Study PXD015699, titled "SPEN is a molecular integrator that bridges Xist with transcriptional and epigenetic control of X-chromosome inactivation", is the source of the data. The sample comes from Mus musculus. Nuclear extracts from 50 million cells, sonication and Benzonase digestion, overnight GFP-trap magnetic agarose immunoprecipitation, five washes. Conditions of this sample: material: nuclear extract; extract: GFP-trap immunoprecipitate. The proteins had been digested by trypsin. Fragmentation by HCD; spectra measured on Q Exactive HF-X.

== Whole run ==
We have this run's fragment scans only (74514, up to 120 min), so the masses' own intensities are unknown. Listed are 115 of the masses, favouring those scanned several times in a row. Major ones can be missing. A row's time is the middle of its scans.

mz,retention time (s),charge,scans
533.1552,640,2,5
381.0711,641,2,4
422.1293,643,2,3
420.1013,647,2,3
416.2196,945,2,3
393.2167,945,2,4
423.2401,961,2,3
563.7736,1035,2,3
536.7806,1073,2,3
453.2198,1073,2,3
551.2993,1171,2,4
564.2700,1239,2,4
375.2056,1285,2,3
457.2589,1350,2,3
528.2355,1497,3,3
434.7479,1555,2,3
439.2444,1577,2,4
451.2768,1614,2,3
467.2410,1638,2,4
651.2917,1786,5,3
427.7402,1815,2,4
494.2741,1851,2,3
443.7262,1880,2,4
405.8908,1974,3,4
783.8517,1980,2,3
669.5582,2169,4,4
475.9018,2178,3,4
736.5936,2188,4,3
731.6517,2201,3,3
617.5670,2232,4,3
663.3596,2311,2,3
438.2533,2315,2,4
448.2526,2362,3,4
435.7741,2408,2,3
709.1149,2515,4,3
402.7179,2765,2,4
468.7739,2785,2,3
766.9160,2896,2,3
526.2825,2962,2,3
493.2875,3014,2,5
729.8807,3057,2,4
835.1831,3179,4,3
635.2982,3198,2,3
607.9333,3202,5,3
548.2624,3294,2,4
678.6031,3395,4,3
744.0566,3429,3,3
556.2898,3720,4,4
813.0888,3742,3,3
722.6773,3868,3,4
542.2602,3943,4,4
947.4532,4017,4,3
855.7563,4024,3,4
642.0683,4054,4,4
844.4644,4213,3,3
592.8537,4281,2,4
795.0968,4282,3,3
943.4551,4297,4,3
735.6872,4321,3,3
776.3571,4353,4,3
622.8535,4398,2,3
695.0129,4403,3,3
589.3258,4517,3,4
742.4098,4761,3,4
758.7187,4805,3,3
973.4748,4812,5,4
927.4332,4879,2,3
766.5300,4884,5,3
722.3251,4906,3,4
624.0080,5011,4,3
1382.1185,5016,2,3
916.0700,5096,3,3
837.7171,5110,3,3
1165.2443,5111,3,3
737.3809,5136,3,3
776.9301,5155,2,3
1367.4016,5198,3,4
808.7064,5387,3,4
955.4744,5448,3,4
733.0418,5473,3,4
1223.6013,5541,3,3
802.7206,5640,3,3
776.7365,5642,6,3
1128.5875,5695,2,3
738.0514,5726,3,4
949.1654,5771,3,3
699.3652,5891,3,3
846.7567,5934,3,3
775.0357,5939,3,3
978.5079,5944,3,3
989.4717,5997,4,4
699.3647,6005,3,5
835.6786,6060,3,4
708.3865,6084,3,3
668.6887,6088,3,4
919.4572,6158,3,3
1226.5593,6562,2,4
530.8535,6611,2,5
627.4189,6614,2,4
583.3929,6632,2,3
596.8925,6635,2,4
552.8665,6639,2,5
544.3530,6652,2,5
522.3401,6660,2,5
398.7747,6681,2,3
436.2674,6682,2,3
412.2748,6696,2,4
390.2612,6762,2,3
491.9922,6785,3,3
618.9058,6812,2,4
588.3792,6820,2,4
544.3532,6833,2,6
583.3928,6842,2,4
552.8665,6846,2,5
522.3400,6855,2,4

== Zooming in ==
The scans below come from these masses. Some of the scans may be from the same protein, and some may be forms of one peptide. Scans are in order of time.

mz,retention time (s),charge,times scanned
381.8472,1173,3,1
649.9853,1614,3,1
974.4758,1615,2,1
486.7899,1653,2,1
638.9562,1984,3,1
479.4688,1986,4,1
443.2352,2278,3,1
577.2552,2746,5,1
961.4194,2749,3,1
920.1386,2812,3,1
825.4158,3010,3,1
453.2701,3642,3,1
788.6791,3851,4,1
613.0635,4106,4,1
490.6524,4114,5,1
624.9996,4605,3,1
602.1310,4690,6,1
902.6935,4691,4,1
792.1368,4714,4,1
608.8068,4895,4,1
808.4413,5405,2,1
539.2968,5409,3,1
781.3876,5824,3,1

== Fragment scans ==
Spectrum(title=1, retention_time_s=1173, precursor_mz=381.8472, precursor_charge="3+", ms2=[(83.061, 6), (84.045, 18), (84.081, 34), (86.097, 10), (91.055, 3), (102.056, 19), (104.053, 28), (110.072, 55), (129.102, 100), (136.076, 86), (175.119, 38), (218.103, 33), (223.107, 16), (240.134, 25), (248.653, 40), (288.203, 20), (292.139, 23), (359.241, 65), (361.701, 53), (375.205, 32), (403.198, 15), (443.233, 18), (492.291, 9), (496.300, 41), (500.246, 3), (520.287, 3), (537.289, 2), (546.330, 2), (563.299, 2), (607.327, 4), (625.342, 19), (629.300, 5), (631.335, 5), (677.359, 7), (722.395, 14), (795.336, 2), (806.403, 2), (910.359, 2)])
Likeliest peptide: no confident match

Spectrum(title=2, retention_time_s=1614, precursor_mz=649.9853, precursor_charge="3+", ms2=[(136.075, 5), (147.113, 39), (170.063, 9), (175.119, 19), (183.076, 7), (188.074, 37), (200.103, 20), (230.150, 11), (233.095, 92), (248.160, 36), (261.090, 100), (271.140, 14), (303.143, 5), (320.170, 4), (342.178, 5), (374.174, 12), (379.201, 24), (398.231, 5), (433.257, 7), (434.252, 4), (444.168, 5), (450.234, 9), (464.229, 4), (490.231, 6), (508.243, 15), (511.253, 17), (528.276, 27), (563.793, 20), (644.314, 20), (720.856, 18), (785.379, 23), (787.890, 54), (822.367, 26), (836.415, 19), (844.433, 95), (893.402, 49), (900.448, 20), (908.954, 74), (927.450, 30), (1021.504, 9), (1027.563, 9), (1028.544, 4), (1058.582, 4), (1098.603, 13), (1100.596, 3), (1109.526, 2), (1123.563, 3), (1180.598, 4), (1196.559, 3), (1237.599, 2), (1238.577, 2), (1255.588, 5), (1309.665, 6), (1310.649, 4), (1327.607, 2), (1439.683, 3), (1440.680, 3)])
Likeliest peptide: MEIYRPHKANAEEMTK
Match confidence: near certain
From: Histone deacetylase 1 (Hdac1, O09106)
Ions assigned:
147.113 → y(1)
248.160 → y(2)
379.201 → y(3)
508.243 → y(4)
822.367 → y(7)
893.402 → y(8)
1021.504 → y(9)
511.253 → y(9)++
787.890 → y(13)++
844.433 → y(14)++
908.954 → y(15)++
261.090 → b(2)
374.174 → b(3)
927.450 → b(7)
464.229 → b(7)++
528.276 → b(8)++
563.793 → b(9)++
720.856 → b(12)++
785.379 → b(13)++
230.150 → y(2)-H2O
490.231 → y(4)-H2O
1237.599 → y(11)-H2O
1238.577 → y(11)-NH3
900.448 → y(15)-NH3++
233.095 → a(2)
644.314 → prec-NH3+++
320.170 → YR internal
433.257 → IYR internal
434.252 → PHKA internal
136.075 → Y immonium

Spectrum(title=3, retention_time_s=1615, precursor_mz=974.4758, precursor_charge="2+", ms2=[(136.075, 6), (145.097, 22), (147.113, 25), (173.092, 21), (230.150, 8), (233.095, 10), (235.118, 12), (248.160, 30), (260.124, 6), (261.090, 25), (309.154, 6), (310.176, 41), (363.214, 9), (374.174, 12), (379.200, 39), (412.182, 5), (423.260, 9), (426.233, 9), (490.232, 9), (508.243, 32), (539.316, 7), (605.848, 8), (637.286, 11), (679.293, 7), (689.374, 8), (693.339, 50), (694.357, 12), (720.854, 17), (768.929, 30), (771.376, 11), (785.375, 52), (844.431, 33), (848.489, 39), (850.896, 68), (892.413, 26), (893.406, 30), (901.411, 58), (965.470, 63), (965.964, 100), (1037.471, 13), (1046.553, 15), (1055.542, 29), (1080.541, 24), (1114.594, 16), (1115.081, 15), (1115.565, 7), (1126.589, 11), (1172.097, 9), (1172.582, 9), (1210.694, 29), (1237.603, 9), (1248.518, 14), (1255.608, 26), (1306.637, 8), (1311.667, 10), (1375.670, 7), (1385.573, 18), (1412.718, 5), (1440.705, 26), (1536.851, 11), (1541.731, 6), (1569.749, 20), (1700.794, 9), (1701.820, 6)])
Same neutral mass as scan 2, in a different charge state and at about the same time. The peaks in common include that scan's b(12)++, b(13)++, y(1), y(2), y(3), y(4), y(8) and y(14)++.
Likeliest peptide: MEIYRPHKANAEEMTK
Match confidence: near certain
From: Histone deacetylase 1 (Hdac1, O09106)
Ions assigned:
147.113 → y(1)
248.160 → y(2)
379.200 → y(3)
508.243 → y(4)
637.286 → y(5)
893.406 → y(8)
1255.608 → y(11)
844.431 → y(14)++
261.090 → b(2)
374.174 → b(3)
693.339 → b(5)
1055.542 → b(8)
1126.589 → b(9)
1311.667 → b(11)
1440.705 → b(12)
720.854 → b(12)++
1569.749 → b(13)
785.375 → b(13)++
1700.794 → b(14)
850.896 → b(14)++
230.150 → y(2)-H2O
490.232 → y(4)-H2O
1237.603 → y(11)-H2O
892.413 → b(15)-H2O++
233.095 → a(2)
1412.718 → a(12)
965.470 → prec-H2O++
965.964 → prec-NH3++
235.118 → PH internal
363.214 → PHK internal
136.075 → Y immonium

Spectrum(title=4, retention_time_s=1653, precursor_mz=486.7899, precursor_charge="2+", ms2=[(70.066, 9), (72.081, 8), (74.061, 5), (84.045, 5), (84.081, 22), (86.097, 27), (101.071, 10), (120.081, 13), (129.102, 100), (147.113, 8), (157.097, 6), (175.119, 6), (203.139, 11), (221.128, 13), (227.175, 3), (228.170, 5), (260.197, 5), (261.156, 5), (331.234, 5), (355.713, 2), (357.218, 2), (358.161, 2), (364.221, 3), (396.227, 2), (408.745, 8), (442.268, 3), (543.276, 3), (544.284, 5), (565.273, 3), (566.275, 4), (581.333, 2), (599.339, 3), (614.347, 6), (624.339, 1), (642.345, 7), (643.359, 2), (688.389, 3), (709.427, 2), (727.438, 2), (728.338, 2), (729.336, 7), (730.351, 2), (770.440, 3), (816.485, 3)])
Likeliest peptide: GVKEEVKLA
Match confidence: near certain
From: Histone deacetylase 1 (Hdac1, O09106)
Ions assigned:
203.139 → y(2)
331.234 → y(3)
688.389 → y(6)
816.485 → y(7)
408.745 → y(7)++
157.097 → b(2)
543.276 → b(5)
642.345 → b(6)
770.440 → b(7)
442.268 → b(8)++
396.227 → b(4)-H2O
624.339 → b(6)-H2O
129.102 → a(2)
614.347 → a(6)
228.170 → VK internal
358.161 → EEV internal
72.081 → V immonium
84.045 → E-H2O immonium
84.081 → K-NH3 immonium
86.097 → L/I immonium

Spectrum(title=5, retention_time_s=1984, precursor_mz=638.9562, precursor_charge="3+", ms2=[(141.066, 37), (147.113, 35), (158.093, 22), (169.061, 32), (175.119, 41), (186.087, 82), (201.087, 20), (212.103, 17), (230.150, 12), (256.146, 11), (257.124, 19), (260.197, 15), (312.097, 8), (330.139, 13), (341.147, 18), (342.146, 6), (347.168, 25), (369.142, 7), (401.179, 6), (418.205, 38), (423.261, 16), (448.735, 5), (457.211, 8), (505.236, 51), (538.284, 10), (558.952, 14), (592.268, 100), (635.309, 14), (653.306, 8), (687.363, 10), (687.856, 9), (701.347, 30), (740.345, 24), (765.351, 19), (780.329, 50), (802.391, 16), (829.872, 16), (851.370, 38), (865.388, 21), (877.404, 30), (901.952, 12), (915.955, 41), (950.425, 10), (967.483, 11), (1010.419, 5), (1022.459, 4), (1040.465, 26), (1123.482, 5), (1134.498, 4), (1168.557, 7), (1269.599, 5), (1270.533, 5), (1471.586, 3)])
Likeliest peptide: ANAEEMTKYHSDDYIK
Match confidence: near certain
From: Histone deacetylase 1 (Hdac1, O09106)
Ions assigned:
147.113 → y(1)
260.197 → y(2)
423.261 → y(3)
538.284 → y(4)
653.306 → y(5)
740.345 → y(6)
877.404 → y(7)
1040.465 → y(8)
1168.557 → y(9)
1269.599 → y(10)
635.309 → y(10)++
765.351 → y(12)++
829.872 → y(13)++
865.388 → y(14)++
186.087 → b(2)
257.124 → b(3)
1022.459 → y(8)-H2O
169.061 → b(2)-NH3
369.142 → b(4)-NH3
158.093 → a(2)

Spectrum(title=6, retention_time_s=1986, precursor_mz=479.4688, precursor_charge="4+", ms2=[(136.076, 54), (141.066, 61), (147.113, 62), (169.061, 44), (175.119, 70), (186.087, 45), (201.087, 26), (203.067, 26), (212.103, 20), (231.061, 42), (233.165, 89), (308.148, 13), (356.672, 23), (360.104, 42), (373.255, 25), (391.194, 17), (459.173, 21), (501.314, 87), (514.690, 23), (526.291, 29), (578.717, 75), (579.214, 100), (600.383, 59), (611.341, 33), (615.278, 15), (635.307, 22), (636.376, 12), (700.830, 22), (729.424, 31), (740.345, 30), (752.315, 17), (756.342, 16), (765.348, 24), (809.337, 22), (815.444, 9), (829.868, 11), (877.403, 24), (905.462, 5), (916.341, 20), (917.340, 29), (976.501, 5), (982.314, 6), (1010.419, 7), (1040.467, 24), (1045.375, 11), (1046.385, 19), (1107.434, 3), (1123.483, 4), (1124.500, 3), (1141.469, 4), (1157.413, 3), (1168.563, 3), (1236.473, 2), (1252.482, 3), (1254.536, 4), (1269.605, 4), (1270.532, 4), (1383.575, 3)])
Same neutral mass as scan 5, in a different charge state and at about the same time. Shared peaks include scan 5's y(6), y(7), y(8), y(9), y(10), y(10)++, y(12)++ and y(13)++.
Likeliest peptide: ANAEEMTKYHSDDYIK
Match confidence: near certain
From: Histone deacetylase 1 (Hdac1, O09106)
Ions assigned:
147.113 → y(1)
740.345 → y(6)
877.403 → y(7)
1040.467 → y(8)
1168.563 → y(9)
1269.605 → y(10)
635.307 → y(10)++
700.830 → y(11)++
765.348 → y(12)++
829.868 → y(13)++
615.278 → y(15)+++
186.087 → b(2)
756.342 → y(12)-H2O++
169.061 → b(2)-NH3
136.076 → Y immonium

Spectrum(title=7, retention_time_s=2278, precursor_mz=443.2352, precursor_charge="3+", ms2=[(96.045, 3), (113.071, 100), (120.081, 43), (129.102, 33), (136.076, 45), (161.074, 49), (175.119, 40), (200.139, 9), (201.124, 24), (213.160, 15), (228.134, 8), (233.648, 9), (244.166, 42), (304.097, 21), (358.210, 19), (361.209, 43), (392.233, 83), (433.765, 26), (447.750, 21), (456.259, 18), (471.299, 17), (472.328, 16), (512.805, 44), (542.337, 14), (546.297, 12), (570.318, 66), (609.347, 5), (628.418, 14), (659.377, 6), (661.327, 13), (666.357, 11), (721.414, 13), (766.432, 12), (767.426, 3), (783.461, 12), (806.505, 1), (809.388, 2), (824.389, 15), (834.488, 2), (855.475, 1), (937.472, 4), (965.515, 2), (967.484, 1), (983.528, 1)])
Likeliest peptide: GMDLQPGNALRR
Match confidence: very likely
From: Leucine-rich repeat-containing protein 47 (Lrrc47, Q505F5)
Ions assigned:
175.119 → y(1)
783.461 → y(7)
392.233 → y(7)++
456.259 → y(8)++
512.805 → y(9)++
570.318 → y(10)++
304.097 → b(3)
766.432 → y(7)-NH3
447.750 → y(8)-NH3++
161.074 → a(2)
609.347 → PGNALR internal
Probably mixed in: HRSIVQIIYDENRK/4 at m/z 443.50, with y(4) 546.297, y(5) 661.327, b(6) 721.414, y(6) 824.389, y(7) 937.472

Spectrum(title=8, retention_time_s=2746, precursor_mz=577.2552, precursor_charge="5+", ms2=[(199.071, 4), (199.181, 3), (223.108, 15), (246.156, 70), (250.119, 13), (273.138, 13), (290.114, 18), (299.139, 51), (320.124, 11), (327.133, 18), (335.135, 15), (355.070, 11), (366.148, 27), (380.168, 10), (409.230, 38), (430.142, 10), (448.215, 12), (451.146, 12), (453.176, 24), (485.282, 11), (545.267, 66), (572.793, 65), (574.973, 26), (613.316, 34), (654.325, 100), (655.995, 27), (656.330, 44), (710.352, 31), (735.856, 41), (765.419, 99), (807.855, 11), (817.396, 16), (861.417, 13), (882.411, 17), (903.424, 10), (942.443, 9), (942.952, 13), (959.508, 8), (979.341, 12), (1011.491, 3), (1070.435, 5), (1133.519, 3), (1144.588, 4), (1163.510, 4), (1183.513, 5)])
Likeliest peptide: VCYYYDGDVGNYYYGQGHPMKPHR
Match confidence: very likely
From: Histone deacetylase 1 (Hdac1, O09106)
Ions assigned:
409.230 → y(3)
765.419 → y(6)
959.508 → y(8)
1144.588 → y(10)
572.793 → y(10)++
654.325 → y(11)++
735.856 → y(12)++
817.396 → y(13)++
366.148 → b(3)
979.341 → b(8)
299.139 → YY-CO internal
327.133 → YY internal
335.135 → GNY internal
380.168 → GQGH internal
430.142 → CYY internal
451.146 → YDGD internal

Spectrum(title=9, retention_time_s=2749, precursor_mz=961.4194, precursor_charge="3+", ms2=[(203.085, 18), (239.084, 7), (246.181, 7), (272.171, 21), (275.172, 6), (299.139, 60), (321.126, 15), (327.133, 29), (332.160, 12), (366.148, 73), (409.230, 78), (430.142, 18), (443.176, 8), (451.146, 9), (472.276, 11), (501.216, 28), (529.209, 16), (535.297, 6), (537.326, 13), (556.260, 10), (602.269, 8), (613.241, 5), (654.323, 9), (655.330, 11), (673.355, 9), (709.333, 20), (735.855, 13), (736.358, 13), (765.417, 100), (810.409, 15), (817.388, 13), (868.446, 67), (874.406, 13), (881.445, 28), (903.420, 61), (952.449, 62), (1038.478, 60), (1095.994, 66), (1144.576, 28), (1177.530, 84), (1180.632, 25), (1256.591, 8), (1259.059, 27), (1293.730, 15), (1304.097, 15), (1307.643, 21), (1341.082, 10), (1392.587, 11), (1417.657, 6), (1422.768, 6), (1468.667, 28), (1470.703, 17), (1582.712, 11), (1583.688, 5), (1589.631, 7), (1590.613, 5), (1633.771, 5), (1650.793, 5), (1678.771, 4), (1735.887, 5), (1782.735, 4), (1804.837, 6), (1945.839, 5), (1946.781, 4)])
Same neutral mass as scan 8, at another charge and at about the same time. Shared peaks include scan 8's b(3), y(3), y(6), y(10), y(11)++, y(12)++ and y(13)++.
Likeliest peptide: VCYYYDGDVGNYYYGQGHPMKPHR
Match confidence: near certain
From: Histone deacetylase 1 (Hdac1, O09106)
Ions assigned:
409.230 → y(3)
537.326 → y(4)
765.417 → y(6)
1144.576 → y(10)
1307.643 → y(11)
654.323 → y(11)++
1470.703 → y(12)
735.855 → y(12)++
1633.771 → y(13)
817.388 → y(13)++
874.406 → y(14)++
1804.837 → y(15)
952.449 → y(16)++
1038.478 → y(18)++
1095.994 → y(19)++
1177.530 → y(20)++
1259.059 → y(21)++
203.085 → b(2)
366.148 → b(3)
529.209 → b(4)
501.216 → a(4)
299.139 → YY-CO internal
327.133 → YY internal
430.142 → CYY internal
451.146 → YDGD internal
736.358 → y(12)++ M+1

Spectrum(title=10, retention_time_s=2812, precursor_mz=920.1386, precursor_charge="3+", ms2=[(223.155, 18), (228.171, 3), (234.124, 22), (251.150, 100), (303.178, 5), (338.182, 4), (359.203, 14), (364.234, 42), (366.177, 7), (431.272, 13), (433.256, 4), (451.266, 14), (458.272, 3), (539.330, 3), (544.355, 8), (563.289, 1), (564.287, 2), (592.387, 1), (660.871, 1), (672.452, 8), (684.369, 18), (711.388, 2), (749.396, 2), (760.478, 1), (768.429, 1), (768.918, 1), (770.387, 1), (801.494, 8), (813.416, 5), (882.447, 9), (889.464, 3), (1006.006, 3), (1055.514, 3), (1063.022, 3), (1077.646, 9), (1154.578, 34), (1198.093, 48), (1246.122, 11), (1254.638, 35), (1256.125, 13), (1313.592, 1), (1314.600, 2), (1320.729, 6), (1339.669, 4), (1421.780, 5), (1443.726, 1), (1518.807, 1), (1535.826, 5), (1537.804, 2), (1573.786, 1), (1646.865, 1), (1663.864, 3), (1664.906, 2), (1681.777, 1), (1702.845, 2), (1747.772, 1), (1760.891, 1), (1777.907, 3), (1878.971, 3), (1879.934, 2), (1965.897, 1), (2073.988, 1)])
Likeliest peptide: LHISPSNMTNQNTNEYLEKIKQR
Match confidence: near certain
From: Histone deacetylase 1 (Hdac1, O09106)
Ions assigned:
303.178 → y(2)
431.272 → y(3)
544.355 → y(4)
672.452 → y(5)
801.494 → y(6)
1077.646 → y(8)
539.330 → y(8)++
1320.729 → y(10)
660.871 → y(10)++
1421.780 → y(11)
711.388 → y(11)++
1535.826 → y(12)
1663.864 → y(13)
1777.907 → y(14)
889.464 → y(14)++
1878.971 → y(15)
1154.578 → y(19)++
1198.093 → y(20)++
1254.638 → y(21)++
882.447 → y(22)+++
251.150 → b(2)
364.234 → b(3)
451.266 → b(4)
749.396 → b(7)
1681.777 → b(15)
1518.807 → y(12)-NH3
1646.865 → y(13)-NH3
1760.891 → y(14)-NH3
1246.122 → y(21)-NH3++
433.256 → b(4)-H2O
223.155 → a(2)
338.182 → HIS internal

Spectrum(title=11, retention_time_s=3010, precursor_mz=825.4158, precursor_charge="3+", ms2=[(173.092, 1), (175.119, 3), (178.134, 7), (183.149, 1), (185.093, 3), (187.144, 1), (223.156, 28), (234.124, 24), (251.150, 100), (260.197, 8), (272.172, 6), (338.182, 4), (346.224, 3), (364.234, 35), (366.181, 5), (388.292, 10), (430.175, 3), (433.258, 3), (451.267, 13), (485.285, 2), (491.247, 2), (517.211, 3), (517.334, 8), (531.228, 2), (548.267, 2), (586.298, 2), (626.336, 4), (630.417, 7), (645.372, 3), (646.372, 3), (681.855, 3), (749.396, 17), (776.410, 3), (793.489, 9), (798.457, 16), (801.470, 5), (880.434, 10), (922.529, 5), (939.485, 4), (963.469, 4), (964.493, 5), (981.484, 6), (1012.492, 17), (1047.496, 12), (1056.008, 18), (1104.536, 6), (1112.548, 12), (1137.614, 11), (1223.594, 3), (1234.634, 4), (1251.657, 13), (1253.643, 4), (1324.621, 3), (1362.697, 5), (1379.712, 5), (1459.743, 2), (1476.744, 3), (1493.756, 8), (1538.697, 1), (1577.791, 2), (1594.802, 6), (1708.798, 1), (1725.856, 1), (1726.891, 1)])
Relative to scan 10, the neutral mass is about 284.17 Da lighter. Recurring here: scan 10's b(2), b(3), b(4) and b(7). Moved by the same mass: that scan's y(5) to 388.292 (y(3) here), y(6) to 517.334 (y(4) here), y(8) to 793.489 (y(6) here), y(11) to 1137.614 (y(9) here), y(12) to 1251.657 (y(10) here).
Likeliest peptide: LHISPSNMTNQNTNEYLEKIK
Match confidence: near certain
From: Histone deacetylase 1 (Hdac1, O09106)
Ions assigned:
260.197 → y(2)
388.292 → y(3)
517.334 → y(4)
630.417 → y(5)
793.489 → y(6)
922.529 → y(7)
1137.614 → y(9)
1251.657 → y(10)
626.336 → y(10)++
1379.712 → y(11)
1493.756 → y(12)
1594.802 → y(13)
1725.856 → y(14)
1012.492 → y(17)++
1056.008 → y(18)++
1112.548 → y(19)++
251.150 → b(2)
364.234 → b(3)
451.267 → b(4)
749.396 → b(7)
880.434 → b(8)
981.484 → b(9)
491.247 → b(9)++
548.267 → b(10)++
1223.594 → b(11)
1234.634 → y(10)-NH3
1362.697 → y(11)-NH3
681.855 → y(11)-NH3++
1476.744 → y(12)-NH3
1577.791 → y(13)-NH3
1047.496 → y(18)-NH3++
346.224 → b(3)-H2O
433.258 → b(4)-H2O
963.469 → b(9)-H2O
223.156 → a(2)
185.093 → SP internal
338.182 → HIS internal
430.175 → PSNM internal

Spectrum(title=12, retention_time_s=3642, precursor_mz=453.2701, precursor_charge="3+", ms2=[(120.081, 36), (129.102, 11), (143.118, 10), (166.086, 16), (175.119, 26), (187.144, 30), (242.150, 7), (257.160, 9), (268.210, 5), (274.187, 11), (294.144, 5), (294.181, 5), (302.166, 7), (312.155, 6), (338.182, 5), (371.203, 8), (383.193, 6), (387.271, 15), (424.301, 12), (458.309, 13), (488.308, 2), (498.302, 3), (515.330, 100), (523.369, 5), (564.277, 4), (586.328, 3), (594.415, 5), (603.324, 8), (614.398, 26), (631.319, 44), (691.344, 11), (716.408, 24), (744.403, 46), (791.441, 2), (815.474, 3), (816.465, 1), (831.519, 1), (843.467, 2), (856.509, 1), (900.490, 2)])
Likeliest peptide: DVRPYIVGAIVR
Match confidence: near certain
From: Leucine-rich repeat-containing protein 47 (Lrrc47, Q505F5)
Ions assigned:
175.119 → y(1)
274.187 → y(2)
387.271 → y(3)
458.309 → y(4)
515.330 → y(5)
614.398 → y(6)
371.203 → b(3)
631.319 → b(5)
744.403 → b(6)
843.467 → b(7)
900.490 → b(8)
257.160 → y(2)-NH3
498.302 → y(5)-NH3
603.324 → a(5)
716.408 → a(6)
815.474 → a(7)
242.150 → GAI internal

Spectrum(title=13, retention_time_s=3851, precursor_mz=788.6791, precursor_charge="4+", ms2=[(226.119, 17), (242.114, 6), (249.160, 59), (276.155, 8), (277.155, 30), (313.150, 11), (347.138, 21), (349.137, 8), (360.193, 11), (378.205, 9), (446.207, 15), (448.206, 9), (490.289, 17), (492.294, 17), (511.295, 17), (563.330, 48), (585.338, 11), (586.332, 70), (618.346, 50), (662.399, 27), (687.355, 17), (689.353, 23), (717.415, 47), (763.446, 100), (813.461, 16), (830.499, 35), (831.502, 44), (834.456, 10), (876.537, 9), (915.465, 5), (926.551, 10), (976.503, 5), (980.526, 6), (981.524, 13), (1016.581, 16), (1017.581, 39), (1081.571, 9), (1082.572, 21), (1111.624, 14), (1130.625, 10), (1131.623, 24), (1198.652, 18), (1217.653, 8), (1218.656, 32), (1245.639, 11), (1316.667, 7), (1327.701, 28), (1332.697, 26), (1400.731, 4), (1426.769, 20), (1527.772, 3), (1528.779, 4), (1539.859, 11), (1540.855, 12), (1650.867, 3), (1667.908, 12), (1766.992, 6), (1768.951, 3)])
Likeliest peptide: unassigned

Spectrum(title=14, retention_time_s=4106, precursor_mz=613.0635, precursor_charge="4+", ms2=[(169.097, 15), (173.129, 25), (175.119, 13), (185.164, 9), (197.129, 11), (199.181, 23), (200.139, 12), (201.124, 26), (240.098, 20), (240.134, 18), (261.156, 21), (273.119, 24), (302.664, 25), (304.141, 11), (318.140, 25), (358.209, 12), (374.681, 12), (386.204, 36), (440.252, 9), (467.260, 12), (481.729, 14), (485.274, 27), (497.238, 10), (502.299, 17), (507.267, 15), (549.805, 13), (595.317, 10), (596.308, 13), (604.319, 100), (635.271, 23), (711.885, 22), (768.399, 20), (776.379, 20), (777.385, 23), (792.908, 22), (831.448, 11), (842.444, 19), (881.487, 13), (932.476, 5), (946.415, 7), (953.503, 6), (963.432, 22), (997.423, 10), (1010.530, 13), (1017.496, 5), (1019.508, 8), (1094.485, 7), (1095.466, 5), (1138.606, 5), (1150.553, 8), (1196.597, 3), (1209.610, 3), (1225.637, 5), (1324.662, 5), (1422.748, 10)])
Likeliest peptide: QQQMHIVDMLSKEIHELQNK
Match confidence: very likely
From: Afadin (Afdn, Q9QZQ1)
Ions assigned:
261.156 → y(2)
502.299 → y(4)
768.399 → y(6)
881.487 → y(7)
1010.530 → y(8)
792.908 → y(13)++
842.444 → y(14)++
485.274 → y(4)-NH3
604.319 → y(10)-H2O++
240.098 → b(2)-NH3
635.271 → b(5)-H2O
318.140 → b(5)-H2O++
374.681 → b(6)-H2O++
963.432 → b(8)-NH3
481.729 → b(8)-H2O++
1094.485 → b(9)-NH3
776.379 → b(13)-NH3++
173.129 → LS-CO internal
201.124 → LS internal

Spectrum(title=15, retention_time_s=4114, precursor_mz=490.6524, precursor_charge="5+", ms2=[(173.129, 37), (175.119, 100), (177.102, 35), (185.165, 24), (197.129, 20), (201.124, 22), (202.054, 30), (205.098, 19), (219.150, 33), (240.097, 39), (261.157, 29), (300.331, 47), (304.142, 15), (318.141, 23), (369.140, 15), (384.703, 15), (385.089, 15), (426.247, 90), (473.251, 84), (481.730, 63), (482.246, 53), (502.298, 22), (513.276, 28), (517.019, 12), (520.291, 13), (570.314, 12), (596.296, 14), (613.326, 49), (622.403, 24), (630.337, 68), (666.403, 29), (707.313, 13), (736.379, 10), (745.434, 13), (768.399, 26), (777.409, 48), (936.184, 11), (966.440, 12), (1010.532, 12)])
Same neutral mass as scan 14, in a different charge state and at about the same time. Shared peaks include that scan's y(2), y(4), y(6) and y(8).
Likeliest peptide: QQQMHIVDMLSKEIHELQNK
Match confidence: very likely
From: Afadin (Afdn, Q9QZQ1)
Ions assigned:
261.157 → y(2)
502.298 → y(4)
768.399 → y(6)
384.703 → y(6)++
1010.532 → y(8)
613.326 → y(10)++
240.097 → b(2)-NH3
318.141 → b(5)-H2O++
481.730 → b(8)-H2O++

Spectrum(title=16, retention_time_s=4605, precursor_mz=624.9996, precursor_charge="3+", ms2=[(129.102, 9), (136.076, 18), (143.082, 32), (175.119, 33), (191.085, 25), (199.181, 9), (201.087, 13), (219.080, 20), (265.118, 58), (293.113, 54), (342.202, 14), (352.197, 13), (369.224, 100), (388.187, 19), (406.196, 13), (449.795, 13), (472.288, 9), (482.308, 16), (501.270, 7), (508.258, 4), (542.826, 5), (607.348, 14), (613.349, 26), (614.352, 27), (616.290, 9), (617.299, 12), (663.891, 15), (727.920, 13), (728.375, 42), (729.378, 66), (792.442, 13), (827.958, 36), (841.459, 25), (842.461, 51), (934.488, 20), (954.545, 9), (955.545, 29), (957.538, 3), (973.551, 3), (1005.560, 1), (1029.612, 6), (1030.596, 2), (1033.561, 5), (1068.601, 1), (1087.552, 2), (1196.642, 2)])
Likeliest peptide: SMAEQIEADVILLRER
Match confidence: near certain
From: GTP-binding protein 1 (Gtpbp1, O08582)
Ions assigned:
175.119 → y(1)
449.795 → y(7)++
542.826 → y(9)++
607.348 → y(10)++
663.891 → y(11)++
727.920 → y(12)++
792.442 → y(13)++
827.958 → y(14)++
219.080 → b(2)
191.085 → a(2)
Probably mixed in: EYLLDMIPPR/2 at m/z 623.83, with b(2) 293.113, y(3) 369.224, b(3) 406.196, y(4) 482.308, y(5) 613.349, y(6) 728.375, y(7) 841.459, y(8) 954.545

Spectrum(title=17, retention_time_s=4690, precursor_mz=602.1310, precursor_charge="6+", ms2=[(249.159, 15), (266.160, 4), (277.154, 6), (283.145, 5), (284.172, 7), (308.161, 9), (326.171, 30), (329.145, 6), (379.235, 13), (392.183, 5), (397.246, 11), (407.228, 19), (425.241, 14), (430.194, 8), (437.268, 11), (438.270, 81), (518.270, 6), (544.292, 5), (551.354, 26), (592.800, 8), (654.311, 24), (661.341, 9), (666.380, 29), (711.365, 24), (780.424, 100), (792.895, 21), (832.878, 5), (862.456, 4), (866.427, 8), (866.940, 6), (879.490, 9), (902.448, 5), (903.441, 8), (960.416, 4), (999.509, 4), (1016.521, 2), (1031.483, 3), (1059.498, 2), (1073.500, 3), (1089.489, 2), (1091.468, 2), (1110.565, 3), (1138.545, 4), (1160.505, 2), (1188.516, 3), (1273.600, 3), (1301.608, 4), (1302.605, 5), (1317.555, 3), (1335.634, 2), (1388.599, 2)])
Likeliest peptide: VLYIDIDIHHGDGVEEAFYTTDRVMTVSFHK
Match confidence: toss-up
From: Histone deacetylase 1 (Hdac1, O09106) (or a close relative), if the peptide is right
Ions assigned:
284.172 → y(2)
518.270 → y(4)
711.365 → y(12)++
792.895 → y(13)++
866.427 → y(14)++
903.441 → b(16)++
266.160 → y(2)-H2O
544.292 → y(9)-NH3++

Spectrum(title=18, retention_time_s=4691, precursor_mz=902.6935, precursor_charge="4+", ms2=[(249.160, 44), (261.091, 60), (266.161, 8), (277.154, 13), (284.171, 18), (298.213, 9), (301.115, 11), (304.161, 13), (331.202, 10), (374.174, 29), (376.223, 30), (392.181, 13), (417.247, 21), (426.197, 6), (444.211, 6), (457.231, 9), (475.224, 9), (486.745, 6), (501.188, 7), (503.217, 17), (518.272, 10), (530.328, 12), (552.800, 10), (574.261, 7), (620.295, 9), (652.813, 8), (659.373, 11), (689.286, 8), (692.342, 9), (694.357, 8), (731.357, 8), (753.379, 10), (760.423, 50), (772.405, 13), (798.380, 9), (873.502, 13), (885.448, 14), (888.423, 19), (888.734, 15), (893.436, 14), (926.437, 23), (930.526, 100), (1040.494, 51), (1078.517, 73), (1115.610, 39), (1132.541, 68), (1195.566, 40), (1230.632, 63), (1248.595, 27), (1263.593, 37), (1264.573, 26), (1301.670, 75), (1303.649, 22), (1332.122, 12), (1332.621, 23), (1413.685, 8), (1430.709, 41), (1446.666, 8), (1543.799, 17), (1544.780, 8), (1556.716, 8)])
Likeliest peptide: VLYIDIDIHHGDGVEEAFYTTDRVMTVSFHK
Match confidence: very likely
From: Histone deacetylase 1 (Hdac1, O09106) (or a close relative)
Ions assigned:
284.171 → y(2)
518.272 → y(4)
552.800 → y(9)++
1263.593 → y(22)++
1332.122 → y(23)++
888.423 → y(23)+++
1040.494 → y(27)+++
1132.541 → y(29)+++
376.223 → b(3)
266.161 → y(2)-H2O
1303.649 → y(11)-NH3
893.436 → y(15)-NH3++
1430.709 → b(13)-H2O
392.181 → YID internal
457.231 → IDID internal
1332.621 → y(23)++ M+1

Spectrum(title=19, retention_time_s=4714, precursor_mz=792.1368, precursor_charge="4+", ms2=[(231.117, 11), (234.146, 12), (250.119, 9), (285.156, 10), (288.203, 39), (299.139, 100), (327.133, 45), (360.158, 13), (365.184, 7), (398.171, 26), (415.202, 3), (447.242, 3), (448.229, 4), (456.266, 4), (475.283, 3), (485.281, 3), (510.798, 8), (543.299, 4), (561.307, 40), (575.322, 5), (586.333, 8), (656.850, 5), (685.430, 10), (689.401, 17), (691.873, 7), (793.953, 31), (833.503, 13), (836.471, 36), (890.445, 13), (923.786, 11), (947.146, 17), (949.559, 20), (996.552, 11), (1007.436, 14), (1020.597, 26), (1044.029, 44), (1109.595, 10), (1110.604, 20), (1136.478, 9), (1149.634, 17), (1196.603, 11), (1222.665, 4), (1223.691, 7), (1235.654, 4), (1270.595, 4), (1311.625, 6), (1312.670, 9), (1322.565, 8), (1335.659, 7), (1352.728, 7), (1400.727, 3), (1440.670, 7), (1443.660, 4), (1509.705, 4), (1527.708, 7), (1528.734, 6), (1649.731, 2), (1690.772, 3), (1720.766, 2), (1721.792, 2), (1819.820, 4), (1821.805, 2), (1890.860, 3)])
Likeliest peptide: YYAVNYPLRDGIDDE[-18.0106]SYEAIFKPVMSK
Match confidence: long shot
Also possible: YYAVNYPLRD[-18.0106]GIDDESYEAIFKPVMSK [long shot]; YYAVNYPLRDGID[-18.0106]DESYEAIFKPVMSK [long shot]; YYAVNYPLRDGIDD[-18.0106]ESYEAIFKPVMSK [long shot]
Same sequence; the site is what is uncertain.
From: Histone deacetylase 1 (Hdac1, O09106), if the peptide is right
Ions assigned under the best match:
234.146 → y(2)
365.184 → y(3)
561.307 → y(5)
689.401 → y(6)
836.471 → y(7)
949.559 → y(8)
475.283 → y(8)++
1020.597 → y(9)
510.798 → y(9)++
1149.634 → y(10)
575.322 → y(10)++
656.850 → y(11)++
1196.603 → y(21)++
890.445 → y(23)+++
947.146 → y(25)+++
327.133 → b(2)
398.171 → b(3)
543.299 → y(5)-H2O
299.139 → a(2)
231.117 → VM internal
285.156 → AVN internal
415.202 → PVMS internal
456.266 → KPVM internal

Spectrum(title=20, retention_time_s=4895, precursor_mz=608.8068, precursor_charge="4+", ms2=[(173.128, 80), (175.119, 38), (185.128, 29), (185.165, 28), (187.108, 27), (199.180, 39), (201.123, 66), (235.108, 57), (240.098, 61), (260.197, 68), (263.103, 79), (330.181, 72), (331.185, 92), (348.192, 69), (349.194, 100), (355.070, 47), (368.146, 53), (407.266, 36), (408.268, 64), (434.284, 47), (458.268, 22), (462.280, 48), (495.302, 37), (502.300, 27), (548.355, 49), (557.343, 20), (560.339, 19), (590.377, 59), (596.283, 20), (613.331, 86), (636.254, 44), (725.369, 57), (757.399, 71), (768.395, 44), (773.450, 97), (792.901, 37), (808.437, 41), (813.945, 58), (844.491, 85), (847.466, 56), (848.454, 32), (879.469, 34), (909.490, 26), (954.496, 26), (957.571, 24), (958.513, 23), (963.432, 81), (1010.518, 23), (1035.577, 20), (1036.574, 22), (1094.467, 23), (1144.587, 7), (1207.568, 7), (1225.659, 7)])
Against scan 14, the neutral mass is about 17.03 Da lighter. The peaks in common include scan 14's y(4), y(6), y(8) and y(13)++.
Likeliest peptide: [-17.0265]-QQQMHIVDMLSKEIHELQNK
Match confidence: very likely
From: Afadin (Afdn, Q9QZQ1)
Ions assigned:
502.300 → y(4)
768.395 → y(6)
1010.518 → y(8)
1225.659 → y(10)
613.331 → y(10)++
792.901 → y(13)++
240.098 → b(2)
636.254 → b(5)
963.432 → b(8)
1094.467 → b(9)
1207.568 → b(10)
958.513 → y(16)-H2O++

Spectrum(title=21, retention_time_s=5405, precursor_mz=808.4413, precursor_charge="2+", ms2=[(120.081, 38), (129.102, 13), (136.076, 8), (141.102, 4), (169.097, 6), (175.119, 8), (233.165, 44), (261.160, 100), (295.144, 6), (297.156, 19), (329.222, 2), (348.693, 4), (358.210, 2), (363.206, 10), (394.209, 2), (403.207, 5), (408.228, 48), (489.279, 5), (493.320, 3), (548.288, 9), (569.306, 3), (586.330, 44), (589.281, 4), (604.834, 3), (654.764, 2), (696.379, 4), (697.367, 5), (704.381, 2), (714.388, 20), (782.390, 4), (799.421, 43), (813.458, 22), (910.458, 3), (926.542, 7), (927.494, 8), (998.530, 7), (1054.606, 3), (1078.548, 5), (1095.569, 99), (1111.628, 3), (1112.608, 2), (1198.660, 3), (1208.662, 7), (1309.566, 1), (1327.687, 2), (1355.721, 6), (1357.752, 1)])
Likeliest peptide: LFFLPAQPLWNNR
Match confidence: near certain
From: Double-strand-break repair protein rad21 homolog (Rad21, Q61550)
Ions assigned:
175.119 → y(1)
403.207 → y(3)
589.281 → y(4)
799.421 → y(6)
1095.569 → y(9)
548.288 → y(9)++
1208.662 → y(10)
604.834 → y(10)++
1355.721 → y(11)
261.160 → b(2)
408.228 → b(3)
782.390 → y(6)-NH3
910.458 → y(7)-NH3
1078.548 → y(9)-NH3
233.165 → a(2)
141.102 → PA-CO internal
169.097 → PA internal
295.144 → FF internal
297.156 → PAQ internal
358.210 → FLP internal
394.209 → PAQP internal
120.081 → F immonium

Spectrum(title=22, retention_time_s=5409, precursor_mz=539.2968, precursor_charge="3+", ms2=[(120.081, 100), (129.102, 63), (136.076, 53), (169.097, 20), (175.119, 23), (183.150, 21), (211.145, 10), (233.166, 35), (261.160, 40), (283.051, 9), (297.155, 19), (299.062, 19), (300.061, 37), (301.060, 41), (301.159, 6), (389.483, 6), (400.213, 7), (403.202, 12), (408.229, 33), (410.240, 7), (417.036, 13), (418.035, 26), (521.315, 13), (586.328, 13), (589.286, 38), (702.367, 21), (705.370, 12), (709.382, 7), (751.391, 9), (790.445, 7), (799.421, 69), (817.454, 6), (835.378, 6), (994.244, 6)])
Same neutral mass as scan 21, in a different charge state and at about the same time. The peaks in common include scan 21's b(2), b(3), y(1), y(3), y(4) and y(6).
Likeliest peptide: LFFLPAQPLWNNR
Match confidence: near certain
From: Double-strand-break repair protein rad21 homolog (Rad21, Q61550)
Ions assigned:
175.119 → y(1)
403.202 → y(3)
589.286 → y(4)
702.367 → y(5)
799.421 → y(6)
400.213 → y(6)++
261.160 → b(2)
408.229 → b(3)
521.315 → b(4)
817.454 → b(7)
233.166 → a(2)
169.097 → PA internal
183.150 → LP-CO internal
211.145 → LP internal
297.155 → PAQ internal
410.240 → LPAQ internal
120.081 → F immonium

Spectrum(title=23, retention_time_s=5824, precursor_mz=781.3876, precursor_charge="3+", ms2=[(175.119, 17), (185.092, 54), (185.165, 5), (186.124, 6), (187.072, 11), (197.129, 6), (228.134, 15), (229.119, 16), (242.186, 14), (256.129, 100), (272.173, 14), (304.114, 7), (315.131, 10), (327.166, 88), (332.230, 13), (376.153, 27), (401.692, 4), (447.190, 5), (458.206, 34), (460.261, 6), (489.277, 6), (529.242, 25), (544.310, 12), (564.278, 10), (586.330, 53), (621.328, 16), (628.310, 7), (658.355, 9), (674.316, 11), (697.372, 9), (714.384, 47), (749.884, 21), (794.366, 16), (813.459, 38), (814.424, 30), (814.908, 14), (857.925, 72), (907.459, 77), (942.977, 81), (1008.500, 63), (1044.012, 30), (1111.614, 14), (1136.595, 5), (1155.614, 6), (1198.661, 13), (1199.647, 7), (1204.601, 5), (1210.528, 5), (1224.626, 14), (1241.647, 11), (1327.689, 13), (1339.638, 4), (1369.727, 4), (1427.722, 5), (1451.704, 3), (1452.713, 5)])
Likeliest peptide: [+42.0106]-AAAAMAVSEAWPELELAERER
Match confidence: near certain
From: Leucine-rich repeat-containing protein 47 (Lrrc47, Q505F5)
Ions assigned:
175.119 → y(1)
460.261 → y(3)
1241.647 → y(10)
621.328 → y(10)++
1427.722 → y(11)
749.884 → y(12)++
857.925 → y(14)++
907.459 → y(15)++
942.977 → y(16)++
1008.500 → y(17)++
1044.012 → y(18)++
185.092 → b(2)
256.129 → b(3)
327.166 → b(4)
458.206 → b(5)
529.242 → b(6)
628.310 → b(7)
1224.626 → y(10)-NH3
228.134 → a(3)

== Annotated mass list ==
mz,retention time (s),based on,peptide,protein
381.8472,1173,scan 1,unknown,-
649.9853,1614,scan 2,MEIYRPHKANAEEMTK,Hdac1
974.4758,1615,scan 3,MEIYRPHKANAEEMTK,Hdac1
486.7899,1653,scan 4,GVKEEVKLA,Hdac1
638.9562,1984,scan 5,ANAEEMTKYHSDDYIK,Hdac1
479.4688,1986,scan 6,ANAEEMTKYHSDDYIK,Hdac1
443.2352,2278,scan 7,GMDLQPGNALRR,Lrrc47
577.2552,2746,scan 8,VCYYYDGDVGNYYYGQGHPMKPHR,Hdac1
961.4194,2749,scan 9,VCYYYDGDVGNYYYGQGHPMKPHR,Hdac1
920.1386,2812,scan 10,LHISPSNMTNQNTNEYLEKIKQR,Hdac1
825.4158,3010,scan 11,LHISPSNMTNQNTNEYLEKIK,Hdac1
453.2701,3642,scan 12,DVRPYIVGAIVR,Lrrc47
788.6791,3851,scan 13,unknown,-
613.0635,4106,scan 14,QQQMHIVDMLSKEIHELQNK,Afdn
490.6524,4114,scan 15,QQQMHIVDMLSKEIHELQNK,Afdn
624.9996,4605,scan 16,SMAEQIEADVILLRER,Gtpbp1
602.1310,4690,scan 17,VLYIDIDIHHGDGVEEAFYTTDRVMTVSFHK (uncertain),"Hdac1 (or a close relative), if the peptide is right"
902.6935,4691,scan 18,VLYIDIDIHHGDGVEEAFYTTDRVMTVSFHK,Hdac1 (or a close relative)
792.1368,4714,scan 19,YYAVNYPLRDGIDDE[-18.0106]SYEAIFKPVMSK (only a guess),"Hdac1, if the peptide is right"
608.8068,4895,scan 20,[-17.0265]-QQQMHIVDMLSKEIHELQNK,Afdn
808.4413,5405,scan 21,LFFLPAQPLWNNR,Rad21
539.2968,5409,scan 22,LFFLPAQPLWNNR,Rad21
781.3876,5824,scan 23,[+42.0106]-AAAAMAVSEAWPELELAERER,Lrrc47

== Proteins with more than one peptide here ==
- Scans 2, 3, 4, 5, 6, 8, 9, 10, 11 and 18: 7 peptides of Histone deacetylase 1 (Hdac1, O09106). These scans cover residues 11-34, 51-74, 170-200, 343-365 and 474-482 of its 482 residues. 1 of the peptides could also come from a close relative. Scans 17 and 19 may belong here too.
- Scans 7, 12 and 23: 3 peptides of Leucine-rich repeat-containing protein 47 (Lrrc47, Q505F5). These scans cover residues 2-22 and 330-353 of its 581 residues.